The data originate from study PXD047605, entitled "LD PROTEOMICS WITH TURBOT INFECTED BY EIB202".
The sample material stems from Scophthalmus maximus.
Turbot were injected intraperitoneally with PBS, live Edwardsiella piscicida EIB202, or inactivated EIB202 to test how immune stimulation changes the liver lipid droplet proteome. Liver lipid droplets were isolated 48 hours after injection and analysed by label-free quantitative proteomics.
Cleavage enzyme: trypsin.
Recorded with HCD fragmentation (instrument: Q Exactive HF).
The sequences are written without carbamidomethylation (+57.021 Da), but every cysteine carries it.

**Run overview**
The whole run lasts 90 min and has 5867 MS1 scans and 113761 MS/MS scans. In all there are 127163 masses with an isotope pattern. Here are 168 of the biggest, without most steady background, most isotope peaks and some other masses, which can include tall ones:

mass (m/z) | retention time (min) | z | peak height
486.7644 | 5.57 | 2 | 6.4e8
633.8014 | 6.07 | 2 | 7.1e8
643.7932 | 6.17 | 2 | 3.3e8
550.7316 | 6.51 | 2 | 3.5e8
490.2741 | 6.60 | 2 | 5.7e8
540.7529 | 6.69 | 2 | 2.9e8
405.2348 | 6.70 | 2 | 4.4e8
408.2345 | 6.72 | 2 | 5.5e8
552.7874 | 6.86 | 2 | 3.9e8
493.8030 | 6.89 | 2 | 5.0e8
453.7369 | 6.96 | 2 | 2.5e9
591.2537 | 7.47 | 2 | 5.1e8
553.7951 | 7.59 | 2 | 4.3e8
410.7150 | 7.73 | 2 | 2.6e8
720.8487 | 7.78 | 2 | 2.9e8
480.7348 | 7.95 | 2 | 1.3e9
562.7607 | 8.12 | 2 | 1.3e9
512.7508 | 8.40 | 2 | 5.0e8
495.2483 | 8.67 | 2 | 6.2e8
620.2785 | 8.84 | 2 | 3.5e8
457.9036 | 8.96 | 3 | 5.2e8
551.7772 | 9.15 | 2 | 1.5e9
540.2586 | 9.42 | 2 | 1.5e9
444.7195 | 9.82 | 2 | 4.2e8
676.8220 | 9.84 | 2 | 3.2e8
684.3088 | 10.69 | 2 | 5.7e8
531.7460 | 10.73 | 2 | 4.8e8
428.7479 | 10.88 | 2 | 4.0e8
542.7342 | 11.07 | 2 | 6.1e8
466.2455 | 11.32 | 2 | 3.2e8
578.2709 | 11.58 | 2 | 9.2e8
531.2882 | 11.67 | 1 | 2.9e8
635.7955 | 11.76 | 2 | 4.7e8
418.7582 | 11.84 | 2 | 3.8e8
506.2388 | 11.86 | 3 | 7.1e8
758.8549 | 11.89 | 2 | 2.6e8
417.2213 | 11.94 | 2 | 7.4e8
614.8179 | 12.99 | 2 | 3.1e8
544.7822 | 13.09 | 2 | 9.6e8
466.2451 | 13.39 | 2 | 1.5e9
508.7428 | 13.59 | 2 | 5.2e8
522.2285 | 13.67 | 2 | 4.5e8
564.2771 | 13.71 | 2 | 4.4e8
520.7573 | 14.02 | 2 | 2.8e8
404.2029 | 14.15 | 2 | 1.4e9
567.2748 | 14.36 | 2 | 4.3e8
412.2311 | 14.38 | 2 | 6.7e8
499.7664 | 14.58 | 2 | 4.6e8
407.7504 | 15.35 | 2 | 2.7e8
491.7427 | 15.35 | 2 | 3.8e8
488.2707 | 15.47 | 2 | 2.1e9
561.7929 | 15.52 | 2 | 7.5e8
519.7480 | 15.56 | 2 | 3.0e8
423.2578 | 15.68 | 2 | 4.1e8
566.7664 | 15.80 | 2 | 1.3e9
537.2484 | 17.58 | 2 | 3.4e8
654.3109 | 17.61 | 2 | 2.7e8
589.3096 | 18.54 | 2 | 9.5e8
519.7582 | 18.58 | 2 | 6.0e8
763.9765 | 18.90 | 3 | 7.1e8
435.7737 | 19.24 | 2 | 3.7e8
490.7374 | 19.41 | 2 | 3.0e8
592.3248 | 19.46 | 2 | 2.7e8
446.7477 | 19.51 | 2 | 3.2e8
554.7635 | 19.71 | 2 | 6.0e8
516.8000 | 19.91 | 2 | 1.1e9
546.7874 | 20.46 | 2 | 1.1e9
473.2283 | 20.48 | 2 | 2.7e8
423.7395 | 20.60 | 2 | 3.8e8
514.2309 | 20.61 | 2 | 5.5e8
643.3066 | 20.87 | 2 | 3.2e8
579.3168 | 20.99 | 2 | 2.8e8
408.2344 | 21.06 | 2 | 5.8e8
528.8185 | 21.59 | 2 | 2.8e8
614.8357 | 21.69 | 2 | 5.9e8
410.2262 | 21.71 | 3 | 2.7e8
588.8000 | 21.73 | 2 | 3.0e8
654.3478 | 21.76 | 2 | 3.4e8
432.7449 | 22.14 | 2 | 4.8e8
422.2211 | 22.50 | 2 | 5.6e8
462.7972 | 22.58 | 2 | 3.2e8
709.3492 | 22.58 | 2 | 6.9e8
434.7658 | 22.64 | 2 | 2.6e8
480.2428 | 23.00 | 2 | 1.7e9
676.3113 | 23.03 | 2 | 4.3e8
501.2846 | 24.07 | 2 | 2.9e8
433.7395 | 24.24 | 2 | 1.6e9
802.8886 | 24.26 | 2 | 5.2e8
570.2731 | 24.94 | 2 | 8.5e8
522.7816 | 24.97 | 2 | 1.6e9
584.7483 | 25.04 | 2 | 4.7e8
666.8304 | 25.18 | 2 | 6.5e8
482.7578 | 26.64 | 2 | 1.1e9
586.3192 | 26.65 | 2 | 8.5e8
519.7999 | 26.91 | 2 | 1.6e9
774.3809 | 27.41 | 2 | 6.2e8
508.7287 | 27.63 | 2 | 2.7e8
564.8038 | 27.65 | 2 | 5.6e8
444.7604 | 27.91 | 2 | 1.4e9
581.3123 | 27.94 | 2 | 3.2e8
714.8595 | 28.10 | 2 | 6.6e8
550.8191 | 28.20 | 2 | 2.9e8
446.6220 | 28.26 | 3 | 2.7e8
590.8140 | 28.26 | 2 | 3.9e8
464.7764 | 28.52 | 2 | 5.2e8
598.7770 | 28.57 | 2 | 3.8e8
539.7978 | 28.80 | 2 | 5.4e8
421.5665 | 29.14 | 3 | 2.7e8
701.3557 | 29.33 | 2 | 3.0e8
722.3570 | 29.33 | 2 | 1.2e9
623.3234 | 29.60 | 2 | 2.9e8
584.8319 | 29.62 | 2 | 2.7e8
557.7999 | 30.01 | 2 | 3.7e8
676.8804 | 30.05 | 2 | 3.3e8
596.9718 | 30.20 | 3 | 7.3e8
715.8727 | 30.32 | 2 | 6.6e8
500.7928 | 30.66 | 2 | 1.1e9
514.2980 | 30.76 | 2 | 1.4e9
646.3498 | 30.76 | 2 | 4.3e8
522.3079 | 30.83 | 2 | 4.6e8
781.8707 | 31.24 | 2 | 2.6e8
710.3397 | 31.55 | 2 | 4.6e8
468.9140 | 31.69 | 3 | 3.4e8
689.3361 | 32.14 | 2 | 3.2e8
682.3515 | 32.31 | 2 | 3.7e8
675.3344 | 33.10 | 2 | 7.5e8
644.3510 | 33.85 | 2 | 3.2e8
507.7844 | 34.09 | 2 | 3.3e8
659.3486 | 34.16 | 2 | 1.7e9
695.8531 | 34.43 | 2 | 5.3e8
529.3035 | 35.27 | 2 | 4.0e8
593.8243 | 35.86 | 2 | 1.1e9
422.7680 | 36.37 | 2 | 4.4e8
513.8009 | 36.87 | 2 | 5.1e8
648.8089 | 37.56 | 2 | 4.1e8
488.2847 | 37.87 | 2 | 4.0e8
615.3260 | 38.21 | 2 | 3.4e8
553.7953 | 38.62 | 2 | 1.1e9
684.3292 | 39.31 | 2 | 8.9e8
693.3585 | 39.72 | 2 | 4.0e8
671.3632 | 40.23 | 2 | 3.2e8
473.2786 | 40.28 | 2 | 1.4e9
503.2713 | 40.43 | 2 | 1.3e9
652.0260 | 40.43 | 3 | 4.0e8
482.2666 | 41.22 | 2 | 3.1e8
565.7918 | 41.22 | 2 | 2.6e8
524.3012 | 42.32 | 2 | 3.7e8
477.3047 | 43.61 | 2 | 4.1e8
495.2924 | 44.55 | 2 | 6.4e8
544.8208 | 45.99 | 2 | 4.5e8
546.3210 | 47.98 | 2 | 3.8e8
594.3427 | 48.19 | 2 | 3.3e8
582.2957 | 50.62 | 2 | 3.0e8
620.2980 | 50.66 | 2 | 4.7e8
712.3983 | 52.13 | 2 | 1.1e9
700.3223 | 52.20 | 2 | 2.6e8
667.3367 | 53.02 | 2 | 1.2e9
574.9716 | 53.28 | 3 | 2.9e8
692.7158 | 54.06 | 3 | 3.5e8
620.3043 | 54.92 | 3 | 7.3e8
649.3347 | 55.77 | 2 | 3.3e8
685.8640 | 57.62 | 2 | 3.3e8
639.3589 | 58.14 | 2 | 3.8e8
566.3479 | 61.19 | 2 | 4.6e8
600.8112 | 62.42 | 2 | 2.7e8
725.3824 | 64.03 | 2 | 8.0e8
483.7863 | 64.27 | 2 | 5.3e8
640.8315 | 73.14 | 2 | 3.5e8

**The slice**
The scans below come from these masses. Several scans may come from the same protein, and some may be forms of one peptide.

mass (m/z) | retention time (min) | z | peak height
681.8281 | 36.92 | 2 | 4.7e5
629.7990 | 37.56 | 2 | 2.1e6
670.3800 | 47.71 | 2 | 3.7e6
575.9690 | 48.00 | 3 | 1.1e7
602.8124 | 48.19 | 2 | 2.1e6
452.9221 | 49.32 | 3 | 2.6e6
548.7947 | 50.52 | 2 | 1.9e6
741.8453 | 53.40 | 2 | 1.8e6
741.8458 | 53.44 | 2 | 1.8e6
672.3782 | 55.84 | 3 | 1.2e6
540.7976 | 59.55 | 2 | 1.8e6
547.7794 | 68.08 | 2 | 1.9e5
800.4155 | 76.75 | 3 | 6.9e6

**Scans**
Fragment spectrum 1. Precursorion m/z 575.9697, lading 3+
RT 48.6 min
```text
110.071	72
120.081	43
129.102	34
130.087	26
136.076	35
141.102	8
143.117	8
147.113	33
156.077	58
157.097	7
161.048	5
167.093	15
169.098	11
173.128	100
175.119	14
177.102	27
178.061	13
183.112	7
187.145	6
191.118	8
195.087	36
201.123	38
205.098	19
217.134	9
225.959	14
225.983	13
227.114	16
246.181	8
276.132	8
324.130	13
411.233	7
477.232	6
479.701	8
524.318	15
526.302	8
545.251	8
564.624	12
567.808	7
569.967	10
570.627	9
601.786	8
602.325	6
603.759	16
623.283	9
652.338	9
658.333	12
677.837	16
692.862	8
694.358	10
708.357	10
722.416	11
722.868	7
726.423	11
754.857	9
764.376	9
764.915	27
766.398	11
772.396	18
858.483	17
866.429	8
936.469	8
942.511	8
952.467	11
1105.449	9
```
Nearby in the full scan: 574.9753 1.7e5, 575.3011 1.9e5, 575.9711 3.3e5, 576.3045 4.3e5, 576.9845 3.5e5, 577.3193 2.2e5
Sequence: no reliable match

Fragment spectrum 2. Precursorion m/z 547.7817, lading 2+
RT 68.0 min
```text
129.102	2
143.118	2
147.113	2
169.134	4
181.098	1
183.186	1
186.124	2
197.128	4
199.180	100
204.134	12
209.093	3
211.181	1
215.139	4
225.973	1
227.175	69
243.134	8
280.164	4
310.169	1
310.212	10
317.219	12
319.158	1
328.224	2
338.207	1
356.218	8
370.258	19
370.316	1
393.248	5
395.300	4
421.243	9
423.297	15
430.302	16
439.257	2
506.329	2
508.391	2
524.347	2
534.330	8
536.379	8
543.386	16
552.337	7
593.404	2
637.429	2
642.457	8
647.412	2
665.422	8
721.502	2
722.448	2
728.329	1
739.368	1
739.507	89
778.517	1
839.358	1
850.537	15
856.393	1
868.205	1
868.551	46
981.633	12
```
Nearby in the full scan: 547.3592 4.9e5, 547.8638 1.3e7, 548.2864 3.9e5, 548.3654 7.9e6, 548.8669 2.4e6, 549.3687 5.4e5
Sequence: unknown
Some peaks fit a peptide that may have been co-isolated: LLEPVLLLGK, charge 2, m/z 547.86; its peaks: y1 (147.113), y2 (204.134), b2 (227.175), y3 (317.219), b3 (356.218), y4 (430.302), y5 (543.386), b5 (552.337), y6 (642.457), b6 (665.422), y7 (739.507), y8 (868.551), y9 (981.633)

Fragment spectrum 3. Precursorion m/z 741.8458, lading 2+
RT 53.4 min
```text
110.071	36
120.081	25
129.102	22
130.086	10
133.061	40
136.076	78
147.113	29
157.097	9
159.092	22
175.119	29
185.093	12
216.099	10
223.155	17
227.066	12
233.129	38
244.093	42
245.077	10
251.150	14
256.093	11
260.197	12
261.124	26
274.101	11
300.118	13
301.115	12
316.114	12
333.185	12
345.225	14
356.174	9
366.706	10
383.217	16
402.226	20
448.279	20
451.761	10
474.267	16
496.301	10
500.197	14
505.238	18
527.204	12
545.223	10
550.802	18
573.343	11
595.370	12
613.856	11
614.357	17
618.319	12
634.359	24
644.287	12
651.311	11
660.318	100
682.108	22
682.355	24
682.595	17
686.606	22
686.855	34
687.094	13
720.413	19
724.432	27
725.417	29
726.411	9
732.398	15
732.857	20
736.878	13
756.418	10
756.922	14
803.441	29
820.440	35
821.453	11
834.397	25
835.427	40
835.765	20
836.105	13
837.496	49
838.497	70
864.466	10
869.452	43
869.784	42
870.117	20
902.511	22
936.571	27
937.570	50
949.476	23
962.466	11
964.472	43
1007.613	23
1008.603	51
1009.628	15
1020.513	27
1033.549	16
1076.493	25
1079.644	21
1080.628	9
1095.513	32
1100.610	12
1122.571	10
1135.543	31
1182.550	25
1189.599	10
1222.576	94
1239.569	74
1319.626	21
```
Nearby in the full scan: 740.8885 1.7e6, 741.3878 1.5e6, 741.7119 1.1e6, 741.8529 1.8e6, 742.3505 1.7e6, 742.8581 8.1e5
Sequence: YPSDAEWWSTLK, probability 0.99
Assignments: y1-H2O (129.102), y1-NH3 (130.086), imm. Y (136.076), y1 (147.113), imm. W (159.092), a2 (233.129), internal-SDA-H2O (256.093), y2 (260.197), b2 (261.124), internal-SDA (274.101), internal-PSD (300.118), internal-DAE (316.114), y4 (448.279), internal-PSDAE (500.197), y5 (634.359), y11-H2O^2 (651.311), y11^2 (660.318), y6 (820.440), y7 (949.476), y8 (1020.513), y9 (1135.543), y10 (1222.576), y11 (1319.626)
Probably mixed in: DQGSMEDFVEGLR, charge 2, m/z 741.83; its peaks: y1 (175.119), b2 (244.093), b3 (301.115), y3 (345.225), y4 (474.267), y7 (835.427), y8 (964.472), y9 (1095.513), y10 (1182.550), y11 (1239.569)

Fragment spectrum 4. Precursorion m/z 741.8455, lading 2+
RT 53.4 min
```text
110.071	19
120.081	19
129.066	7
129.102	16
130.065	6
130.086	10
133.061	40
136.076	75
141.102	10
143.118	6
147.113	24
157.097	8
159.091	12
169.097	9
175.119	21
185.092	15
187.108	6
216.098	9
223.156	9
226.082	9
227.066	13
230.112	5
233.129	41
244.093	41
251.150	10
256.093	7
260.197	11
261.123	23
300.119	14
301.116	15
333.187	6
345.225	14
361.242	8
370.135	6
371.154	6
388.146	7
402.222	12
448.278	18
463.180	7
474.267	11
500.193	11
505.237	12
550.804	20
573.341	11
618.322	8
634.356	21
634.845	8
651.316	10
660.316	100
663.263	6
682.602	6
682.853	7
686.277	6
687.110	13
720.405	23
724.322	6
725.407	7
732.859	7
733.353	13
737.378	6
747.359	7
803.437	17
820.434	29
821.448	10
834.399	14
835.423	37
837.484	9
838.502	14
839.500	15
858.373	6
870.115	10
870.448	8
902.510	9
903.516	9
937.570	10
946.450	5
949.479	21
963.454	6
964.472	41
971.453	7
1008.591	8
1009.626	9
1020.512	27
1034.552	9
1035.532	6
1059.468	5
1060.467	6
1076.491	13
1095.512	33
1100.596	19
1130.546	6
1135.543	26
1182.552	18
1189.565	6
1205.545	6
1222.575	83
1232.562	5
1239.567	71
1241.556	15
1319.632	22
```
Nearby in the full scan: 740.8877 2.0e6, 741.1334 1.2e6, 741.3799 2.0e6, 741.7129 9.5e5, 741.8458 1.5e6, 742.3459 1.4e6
Same precursor as scan 3 and at about the same time. Shared peaks include that scan's y5, y6, y7, y8, y9, y10, y11 and y11^2.
Sequence: YPSDAEWWSTLK, probability 0.99
Assignments: y1-H2O (129.102), y1-NH3 (130.086), imm. Y (136.076), y1 (147.113), imm. W (159.091), a2 (233.129), y2 (260.197), b2 (261.123), internal-PSD (300.119), y3 (361.242), internal-PSDA (371.154), y4 (448.278), b4 (463.180), y5 (634.356), y11-H2O^2 (651.316), y11^2 (660.316), b6 (663.263), internal-PSDAEW (686.277), y6 (820.434), y7 (949.479), y8 (1020.512), y9 (1135.543), y10-NH3 (1205.545), y10 (1222.575), y11 (1319.632)
Probably mixed in: DQGSMEDFVEGLR, charge 2, m/z 741.83; its peaks: y1 (175.119), b2 (244.093), b3 (301.116), y3 (345.225), b4 (388.146), y4 (474.267), y6 (720.405), y8 (964.472), y9 (1095.512), y10 (1182.552), y11 (1239.567)

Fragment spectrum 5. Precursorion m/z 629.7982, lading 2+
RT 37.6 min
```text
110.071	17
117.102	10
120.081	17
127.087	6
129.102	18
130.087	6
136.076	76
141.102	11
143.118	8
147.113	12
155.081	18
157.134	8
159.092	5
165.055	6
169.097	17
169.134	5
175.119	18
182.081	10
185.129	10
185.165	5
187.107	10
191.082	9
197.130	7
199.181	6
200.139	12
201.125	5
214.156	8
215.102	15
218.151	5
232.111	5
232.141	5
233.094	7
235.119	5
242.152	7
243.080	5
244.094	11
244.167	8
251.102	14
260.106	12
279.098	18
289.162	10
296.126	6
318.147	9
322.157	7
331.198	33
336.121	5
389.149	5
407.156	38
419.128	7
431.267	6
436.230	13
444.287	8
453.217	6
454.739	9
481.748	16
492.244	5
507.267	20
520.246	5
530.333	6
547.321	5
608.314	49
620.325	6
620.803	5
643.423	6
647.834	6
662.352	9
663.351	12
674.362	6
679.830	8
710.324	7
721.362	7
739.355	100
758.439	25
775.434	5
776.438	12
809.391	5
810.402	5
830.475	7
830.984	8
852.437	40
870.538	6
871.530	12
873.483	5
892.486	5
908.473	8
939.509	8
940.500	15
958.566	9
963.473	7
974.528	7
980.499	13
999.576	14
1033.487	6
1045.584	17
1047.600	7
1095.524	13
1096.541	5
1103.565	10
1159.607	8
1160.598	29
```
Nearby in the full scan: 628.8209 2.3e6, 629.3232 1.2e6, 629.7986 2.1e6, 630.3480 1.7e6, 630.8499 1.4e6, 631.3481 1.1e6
Sequence: YDQIMTAFGGR, probability 0.99
Assignments: imm. F (120.081), imm. Y (136.076), y1 (175.119), internal-QI-CO (214.156), y2 (232.141), internal-MT (233.094), internal-QI (242.152), internal-DQ (244.094), a2 (251.102), b2 (279.098), y3 (289.162), b3-H2O (389.149), b3 (407.156), y4 (436.230), y9-H2O^2 (481.748), y5 (507.267), y6 (608.314), y7 (739.355), y8 (852.437), y9-NH3 (963.473), y9 (980.499), y10 (1095.524)
Probably mixed in: VDSSIDLVNVAK, charge 2, m/z 630.35; its peaks: y1 (147.113), b2 (215.102), y2 (218.151), y5 (530.333), y7 (758.439), y8 (871.530), y10 (1045.584)

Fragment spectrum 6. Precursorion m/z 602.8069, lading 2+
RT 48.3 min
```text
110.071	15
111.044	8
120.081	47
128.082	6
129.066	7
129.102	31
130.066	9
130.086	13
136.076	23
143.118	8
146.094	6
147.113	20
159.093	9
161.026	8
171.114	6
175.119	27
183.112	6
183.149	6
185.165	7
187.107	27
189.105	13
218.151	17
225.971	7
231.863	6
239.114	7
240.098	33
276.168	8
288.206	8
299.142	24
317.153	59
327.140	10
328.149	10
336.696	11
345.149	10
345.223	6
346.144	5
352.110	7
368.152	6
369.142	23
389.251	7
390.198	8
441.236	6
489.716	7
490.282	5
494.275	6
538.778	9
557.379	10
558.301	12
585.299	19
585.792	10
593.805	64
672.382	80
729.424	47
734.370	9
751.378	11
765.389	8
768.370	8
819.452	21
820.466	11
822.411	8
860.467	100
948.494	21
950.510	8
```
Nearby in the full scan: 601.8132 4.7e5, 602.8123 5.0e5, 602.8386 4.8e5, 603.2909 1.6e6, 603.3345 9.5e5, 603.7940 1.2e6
Sequence: QQEFPWLTR, probability 0.99
Assignments: imm. F (120.081), imm. W (159.093), y1 (175.119), b2-H2O (239.114), b2-NH3 (240.098), y2 (276.168), y5^2 (336.696), b3-H2O (368.152), b3-NH3 (369.142), y3 (389.251), y8^2 (538.778), y4-NH3 (558.301), prec-H2O^2 (593.805), y5 (672.382), y6 (819.452), y7 (948.494)

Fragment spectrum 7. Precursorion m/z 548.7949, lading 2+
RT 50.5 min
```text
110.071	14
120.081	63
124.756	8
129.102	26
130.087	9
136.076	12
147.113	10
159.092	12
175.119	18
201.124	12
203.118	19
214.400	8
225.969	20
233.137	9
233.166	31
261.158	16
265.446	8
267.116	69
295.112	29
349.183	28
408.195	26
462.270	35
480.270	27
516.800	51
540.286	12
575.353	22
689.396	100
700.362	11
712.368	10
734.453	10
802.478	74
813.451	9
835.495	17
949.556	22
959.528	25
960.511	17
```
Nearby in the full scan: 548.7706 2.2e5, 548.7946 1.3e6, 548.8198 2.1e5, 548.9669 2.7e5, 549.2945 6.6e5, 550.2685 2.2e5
Sequence: M[+15.9949]FLNLLSSR, probability 0.99
Assignments: imm. F (120.081), y1 (175.119), internal-LS (201.124), internal-FL-CO (233.166), internal-FL (261.158), a2 (267.116), b2 (295.112), y3 (349.183), b3 (408.195), y4 (462.270), prec-CH4SO^2 (516.800), prec-NH3^2 (540.286), y5 (575.353), y6 (689.396), y7 (802.478), y8 (949.556)

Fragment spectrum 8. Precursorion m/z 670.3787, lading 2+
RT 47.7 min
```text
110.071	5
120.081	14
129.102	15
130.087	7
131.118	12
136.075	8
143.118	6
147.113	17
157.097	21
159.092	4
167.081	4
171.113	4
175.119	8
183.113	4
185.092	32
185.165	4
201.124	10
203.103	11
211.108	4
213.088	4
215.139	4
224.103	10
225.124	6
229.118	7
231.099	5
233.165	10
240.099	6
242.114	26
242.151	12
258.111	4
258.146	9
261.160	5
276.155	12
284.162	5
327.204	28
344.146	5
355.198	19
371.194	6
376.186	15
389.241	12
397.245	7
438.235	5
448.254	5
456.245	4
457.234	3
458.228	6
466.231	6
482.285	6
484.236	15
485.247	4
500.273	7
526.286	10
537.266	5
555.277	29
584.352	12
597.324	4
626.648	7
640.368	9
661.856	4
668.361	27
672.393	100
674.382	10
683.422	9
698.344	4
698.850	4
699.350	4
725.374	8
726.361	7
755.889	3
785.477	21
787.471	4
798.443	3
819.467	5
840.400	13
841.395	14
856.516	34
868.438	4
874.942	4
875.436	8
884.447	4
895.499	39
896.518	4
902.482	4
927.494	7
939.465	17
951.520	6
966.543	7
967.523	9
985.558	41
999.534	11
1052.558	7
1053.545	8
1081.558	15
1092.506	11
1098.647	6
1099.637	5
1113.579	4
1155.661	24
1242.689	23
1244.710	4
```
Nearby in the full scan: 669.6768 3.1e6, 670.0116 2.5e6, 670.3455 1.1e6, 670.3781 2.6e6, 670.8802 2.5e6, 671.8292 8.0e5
Sequence: PSGLEAIPSVIEK, probability 0.99
Assignments: y1-H2O (129.102), y1-NH3 (130.087), internal-GL-CO (143.118), y1 (147.113), a2 (157.097), b2-H2O (167.081), internal-GL (171.113), b2 (185.092), b3-H2O (224.103), b3 (242.114), y2-H2O (258.146), y2 (276.155), internal-PSV (284.162), a4 (327.204), b4 (355.198), internal-GLEA (371.194), y3 (389.241), internal-IPSV (397.245), a5 (456.245), b5-H2O (466.231), b5 (484.236), internal-PSVIE (526.286), b6-H2O (537.266), b6 (555.277), a7 (640.368), b7 (668.361), y6 (672.393), y7 (785.477), y8 (856.516), b10 (951.520), y9 (985.558), y10 (1098.647), y11 (1155.661), y12 (1242.689)

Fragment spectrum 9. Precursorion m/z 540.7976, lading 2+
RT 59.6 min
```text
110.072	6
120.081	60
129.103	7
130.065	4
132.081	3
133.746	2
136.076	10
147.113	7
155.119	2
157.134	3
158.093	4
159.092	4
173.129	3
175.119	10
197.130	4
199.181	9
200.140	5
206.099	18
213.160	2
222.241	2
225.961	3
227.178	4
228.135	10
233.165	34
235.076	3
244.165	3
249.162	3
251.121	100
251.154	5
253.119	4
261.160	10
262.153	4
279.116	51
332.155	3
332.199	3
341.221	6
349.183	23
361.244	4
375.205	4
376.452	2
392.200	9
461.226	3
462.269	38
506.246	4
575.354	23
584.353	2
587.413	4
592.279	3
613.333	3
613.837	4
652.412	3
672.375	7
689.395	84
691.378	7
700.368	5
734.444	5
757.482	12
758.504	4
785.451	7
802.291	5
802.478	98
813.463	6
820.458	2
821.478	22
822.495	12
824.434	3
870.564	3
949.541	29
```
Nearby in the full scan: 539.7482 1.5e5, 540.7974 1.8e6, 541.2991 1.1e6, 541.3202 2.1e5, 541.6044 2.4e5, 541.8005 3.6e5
Against scan 7, the neutral mass is about 15.99 Da lighter. Shared peaks include that scan's y1, y3, y4, y5, y6, y7 and y8. Moved by the same mass: scan 7's b2 to 279.116, b3 to 392.200.
Sequence: MFLNLLSSR, probability 0.99
Assignments: imm. F (120.081), y1-NH3 (158.093), y1 (175.119), internal-LN-CO (200.140), internal-LN (228.135), a2 (251.121), y2 (262.153), b2 (279.116), y3-NH3 (332.155), internal-LNL (341.221), y3 (349.183), internal-FLN (375.205), b3 (392.200), y4 (462.269), b4 (506.246), y5 (575.354), y6-NH3 (672.375), y6 (689.395), y7-NH3 (785.451), y7 (802.478), y8 (949.541)
Probably mixed in: FLSM[+15.9949]LLTLK, charge 2, m/z 541.32; its peaks: y1 (147.113), b2 (261.160), y3 (361.244), y5 (587.413), y6 (734.444), y7 (821.478)

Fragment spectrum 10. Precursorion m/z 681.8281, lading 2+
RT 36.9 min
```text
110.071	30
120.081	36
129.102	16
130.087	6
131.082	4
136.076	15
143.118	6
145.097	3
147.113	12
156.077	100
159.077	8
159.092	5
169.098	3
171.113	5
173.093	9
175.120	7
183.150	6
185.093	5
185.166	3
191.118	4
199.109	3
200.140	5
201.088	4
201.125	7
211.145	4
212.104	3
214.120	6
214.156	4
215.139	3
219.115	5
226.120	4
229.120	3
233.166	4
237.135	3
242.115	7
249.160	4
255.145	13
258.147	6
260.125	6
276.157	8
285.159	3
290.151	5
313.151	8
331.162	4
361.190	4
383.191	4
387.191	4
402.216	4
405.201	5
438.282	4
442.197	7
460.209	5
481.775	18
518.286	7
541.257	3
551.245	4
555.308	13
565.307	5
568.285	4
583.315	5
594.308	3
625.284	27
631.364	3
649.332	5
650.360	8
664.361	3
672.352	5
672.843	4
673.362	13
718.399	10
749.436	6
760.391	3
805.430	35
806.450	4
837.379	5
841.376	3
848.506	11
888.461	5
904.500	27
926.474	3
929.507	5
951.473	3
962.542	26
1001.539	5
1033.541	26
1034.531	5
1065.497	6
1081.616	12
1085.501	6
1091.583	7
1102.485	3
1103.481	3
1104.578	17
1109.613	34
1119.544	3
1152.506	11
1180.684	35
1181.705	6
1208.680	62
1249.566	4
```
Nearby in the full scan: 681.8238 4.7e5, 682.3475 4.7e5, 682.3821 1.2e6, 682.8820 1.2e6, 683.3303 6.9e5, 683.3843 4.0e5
Sequence: LPSDLDDMSIEK, probability 0.90
Assignments: y1-H2O (129.102), y1-NH3 (130.087), y1 (147.113), a2 (183.150), b2 (211.145), y2-H2O (258.147), y2 (276.157), y11^2 (625.284), y7 (837.379), y9 (1065.497), y10 (1152.506), y11 (1249.566)
Probably mixed in: TGTAEVSSILEEK, charge 2, m/z 682.35; its peaks: b2 (159.077), b3 (260.125), b4 (331.162), y3 (405.201), b5 (460.209), y4 (518.286), y5 (631.364), y6 (718.399), y7 (805.430), y8 (904.500), y9 (1033.541), y10 (1104.578)

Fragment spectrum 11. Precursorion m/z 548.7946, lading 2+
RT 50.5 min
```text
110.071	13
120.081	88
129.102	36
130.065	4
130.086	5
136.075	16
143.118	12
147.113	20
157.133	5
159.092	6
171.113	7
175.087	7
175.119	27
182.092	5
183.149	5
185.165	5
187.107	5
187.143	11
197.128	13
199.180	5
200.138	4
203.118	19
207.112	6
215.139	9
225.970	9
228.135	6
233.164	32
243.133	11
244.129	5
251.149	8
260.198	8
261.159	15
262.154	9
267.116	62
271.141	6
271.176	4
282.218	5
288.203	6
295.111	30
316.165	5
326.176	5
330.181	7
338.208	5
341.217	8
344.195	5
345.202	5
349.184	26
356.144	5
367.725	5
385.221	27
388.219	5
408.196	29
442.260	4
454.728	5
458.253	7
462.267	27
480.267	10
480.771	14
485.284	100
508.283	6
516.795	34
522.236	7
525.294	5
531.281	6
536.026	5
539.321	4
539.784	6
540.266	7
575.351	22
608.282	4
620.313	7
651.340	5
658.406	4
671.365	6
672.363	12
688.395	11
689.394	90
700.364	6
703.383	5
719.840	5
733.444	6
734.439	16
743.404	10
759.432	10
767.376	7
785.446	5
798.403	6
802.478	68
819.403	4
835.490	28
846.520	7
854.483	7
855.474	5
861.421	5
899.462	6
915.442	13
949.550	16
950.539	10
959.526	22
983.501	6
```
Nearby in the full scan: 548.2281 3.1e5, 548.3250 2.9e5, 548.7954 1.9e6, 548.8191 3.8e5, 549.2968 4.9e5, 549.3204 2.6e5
Same precursor as scan 7 and at about the same time. The peaks in common include that scan's b3, y1, y3, y4, y5, y6, y7 and y8.
Sequence: M[+15.9949]FLNLLSSR, probability 0.99
Assignments: imm. F (120.081), y1 (175.119), y2 (262.154), a2 (267.116), b2 (295.111), internal-LNL (341.217), b3-CH4SO (344.195), y6^2 (345.202), y3 (349.184), b3 (408.196), y4 (462.267), prec-CH4SO^2 (516.795), b4 (522.236), prec-H2O^2 (539.784), y5 (575.351), y6-NH3 (672.363), y6 (689.394), y7-NH3 (785.446), y7 (802.478), y8 (949.550)

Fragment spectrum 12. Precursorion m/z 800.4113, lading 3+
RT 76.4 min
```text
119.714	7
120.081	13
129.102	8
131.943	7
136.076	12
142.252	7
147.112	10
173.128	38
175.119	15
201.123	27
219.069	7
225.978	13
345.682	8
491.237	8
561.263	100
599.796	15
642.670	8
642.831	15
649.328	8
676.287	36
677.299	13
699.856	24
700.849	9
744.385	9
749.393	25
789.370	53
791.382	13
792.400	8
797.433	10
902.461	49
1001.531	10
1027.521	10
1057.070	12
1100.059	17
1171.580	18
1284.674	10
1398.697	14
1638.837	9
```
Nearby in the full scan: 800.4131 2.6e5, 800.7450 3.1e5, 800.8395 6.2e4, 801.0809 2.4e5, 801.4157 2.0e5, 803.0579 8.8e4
Sequence: SLSDWERPSLLNVLIDPSSDR, probability 0.90
Assignments: a2 (173.128), y1 (175.119), b2 (201.123), y5 (561.263), b11^2 (642.831), y6 (676.287), b12^2 (699.856), b13^2 (749.393), y7 (789.370), b14-NH3^2 (797.433), y8 (902.461), y9 (1001.531), y19^2 (1100.059), b10 (1171.580), b11 (1284.674), b12 (1398.697)

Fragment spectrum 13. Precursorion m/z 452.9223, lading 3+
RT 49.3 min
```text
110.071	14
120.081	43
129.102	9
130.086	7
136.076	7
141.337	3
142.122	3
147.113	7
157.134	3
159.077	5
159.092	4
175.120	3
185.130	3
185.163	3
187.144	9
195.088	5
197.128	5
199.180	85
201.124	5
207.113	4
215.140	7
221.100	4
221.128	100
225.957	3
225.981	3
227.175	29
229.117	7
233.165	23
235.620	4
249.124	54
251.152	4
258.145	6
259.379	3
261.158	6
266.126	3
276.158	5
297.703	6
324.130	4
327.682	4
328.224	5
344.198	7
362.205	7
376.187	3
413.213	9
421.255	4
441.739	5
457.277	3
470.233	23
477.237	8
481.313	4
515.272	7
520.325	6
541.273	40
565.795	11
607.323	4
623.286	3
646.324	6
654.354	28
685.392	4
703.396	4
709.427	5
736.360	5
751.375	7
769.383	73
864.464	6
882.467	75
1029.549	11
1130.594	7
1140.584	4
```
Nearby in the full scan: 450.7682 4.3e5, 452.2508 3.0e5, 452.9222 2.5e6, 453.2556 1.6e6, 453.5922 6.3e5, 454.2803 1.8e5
Sequence: IITFIDLAGHEK, probability 0.99
Assignments: imm. H (110.071), imm. F (120.081), y1-H2O (129.102), y1-NH3 (130.086), y1 (147.113), internal-LA-CO (157.134), internal-LA (185.130), internal-IT-CO (187.144), internal-GH (195.088), internal-IT-H2O (197.128), a2 (199.180), internal-ID-CO (201.124), y3^2 (207.113), internal-IT (215.140), internal-TF-CO (221.128), b2 (227.175), internal-ID (229.117), internal-FI-CO (233.165), y4^2 (235.620), internal-TF (249.124), y2-H2O (258.145), internal-FI (261.158), internal-AGH (266.126), y2 (276.158), internal-GHE (324.130), y6^2 (327.682), b3 (328.224), internal-ITF-H2O (344.198), internal-ITF (362.205), y7-H2O^2 (376.187), y3 (413.213), y8^2 (441.739), b4-H2O (457.277), y4 (470.233), internal-TFID (477.237), y9^2 (515.272), y5 (541.273), y10^2 (565.795), y6 (654.354), b6-H2O (685.392), b6 (703.396), y7-H2O (751.375), y7 (769.383), y8-H2O (864.464), y8 (882.467), y9 (1029.549), y10 (1130.594)

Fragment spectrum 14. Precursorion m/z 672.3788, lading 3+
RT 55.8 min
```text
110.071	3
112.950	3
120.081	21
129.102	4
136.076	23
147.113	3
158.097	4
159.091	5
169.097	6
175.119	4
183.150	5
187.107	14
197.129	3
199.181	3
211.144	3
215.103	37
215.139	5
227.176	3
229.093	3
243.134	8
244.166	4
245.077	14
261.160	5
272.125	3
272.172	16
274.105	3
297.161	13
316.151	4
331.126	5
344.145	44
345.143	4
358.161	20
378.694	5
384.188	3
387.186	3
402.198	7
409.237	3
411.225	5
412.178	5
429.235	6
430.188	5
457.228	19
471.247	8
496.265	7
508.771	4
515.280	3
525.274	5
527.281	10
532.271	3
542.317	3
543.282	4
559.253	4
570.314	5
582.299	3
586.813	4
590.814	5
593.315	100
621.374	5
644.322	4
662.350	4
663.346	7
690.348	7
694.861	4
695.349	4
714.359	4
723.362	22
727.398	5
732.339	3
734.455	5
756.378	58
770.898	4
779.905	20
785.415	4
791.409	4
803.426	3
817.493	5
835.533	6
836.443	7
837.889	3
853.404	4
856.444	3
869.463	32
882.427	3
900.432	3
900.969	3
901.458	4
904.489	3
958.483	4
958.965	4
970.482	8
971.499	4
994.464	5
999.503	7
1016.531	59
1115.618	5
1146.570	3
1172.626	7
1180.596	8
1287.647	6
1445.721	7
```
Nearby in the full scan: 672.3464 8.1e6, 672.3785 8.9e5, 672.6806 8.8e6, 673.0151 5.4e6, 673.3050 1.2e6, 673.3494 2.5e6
Sequence: HVLLTGLTPLNESIPDAPK, probability 0.90
Assignments: imm. H (110.071), y1-H2O (129.102), y1 (147.113), y2 (244.166), y5 (527.281), y11-NH3^2 (582.299), y11^2 (590.814), b6 (621.374), y7 (727.398), b7 (734.455), b8-H2O (817.493), y8 (856.444), y9 (970.482)
Probably mixed in: VDELLGTDGVFLYPSHPR, charge 3, m/z 672.35; its peaks: y1 (175.119), b2 (215.103), y2 (272.172), b3 (344.145), b4 (457.228), y4 (496.265), b5 (570.314), y5 (593.315), y6 (756.378), y7 (869.463), b9 (900.432), b10 (999.503), y8 (1016.531), b11 (1146.570), y10 (1172.626), y11 (1287.647), y13 (1445.721)

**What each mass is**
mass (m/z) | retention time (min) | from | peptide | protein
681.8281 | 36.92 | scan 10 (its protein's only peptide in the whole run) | LPSDLDDMSIEK | Forkhead box O1.a (A0A2U9B3Z5) (rests on one peptide)
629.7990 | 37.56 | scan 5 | YDQIMTAFGGR | 2-hydroxyacyl-CoA lyase 1 (A0A2U9AYQ2)
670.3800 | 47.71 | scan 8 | PSGLEAIPSVIEK | 2-hydroxyacyl-CoA lyase 1 (A0A2U9AYQ2)
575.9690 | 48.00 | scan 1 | unassigned | -
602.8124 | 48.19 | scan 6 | QQEFPWLTR | 2-hydroxyacyl-CoA lyase 1 (A0A2U9AYQ2)
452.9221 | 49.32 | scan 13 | IITFIDLAGHEK | gtpbp1l
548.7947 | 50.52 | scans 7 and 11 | M[+15.9949]FLNLLSSR | gtpbp1l
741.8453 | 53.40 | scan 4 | YPSDAEWWSTLK | 2-hydroxyacyl-CoA lyase 1 (A0A2U9AYQ2)
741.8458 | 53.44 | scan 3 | YPSDAEWWSTLK | 2-hydroxyacyl-CoA lyase 1 (A0A2U9AYQ2)
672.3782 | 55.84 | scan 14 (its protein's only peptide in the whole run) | HVLLTGLTPLNESIPDAPK | Fatty acid hydroxylase domain-containing protein (A0A6A4T5F6) (rests on one peptide)
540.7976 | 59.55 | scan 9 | MFLNLLSSR | gtpbp1l
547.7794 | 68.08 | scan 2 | unassigned | -
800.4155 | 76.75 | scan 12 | SLSDWERPSLLNVLIDPSSDR | 2-hydroxyacyl-CoA lyase 1 (A0A2U9AYQ2)

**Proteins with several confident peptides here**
- Scans 3, 4, 5, 6, 8 and 12: 5 peptides of 2-hydroxyacyl-CoA lyase 1 (SMAX5B_012164, A0A2U9AYQ2). These scans cover residues 131-143, 333-344, 508-518, 535-555 and 557-565 of its 568 residues.
- Scans 7, 9, 11 and 13: 2 peptides of GTP-binding protein 1 (gtpbp1l, A0A8D3BI09). These scans cover residues 247-258 and 378-386 of its 764 residues.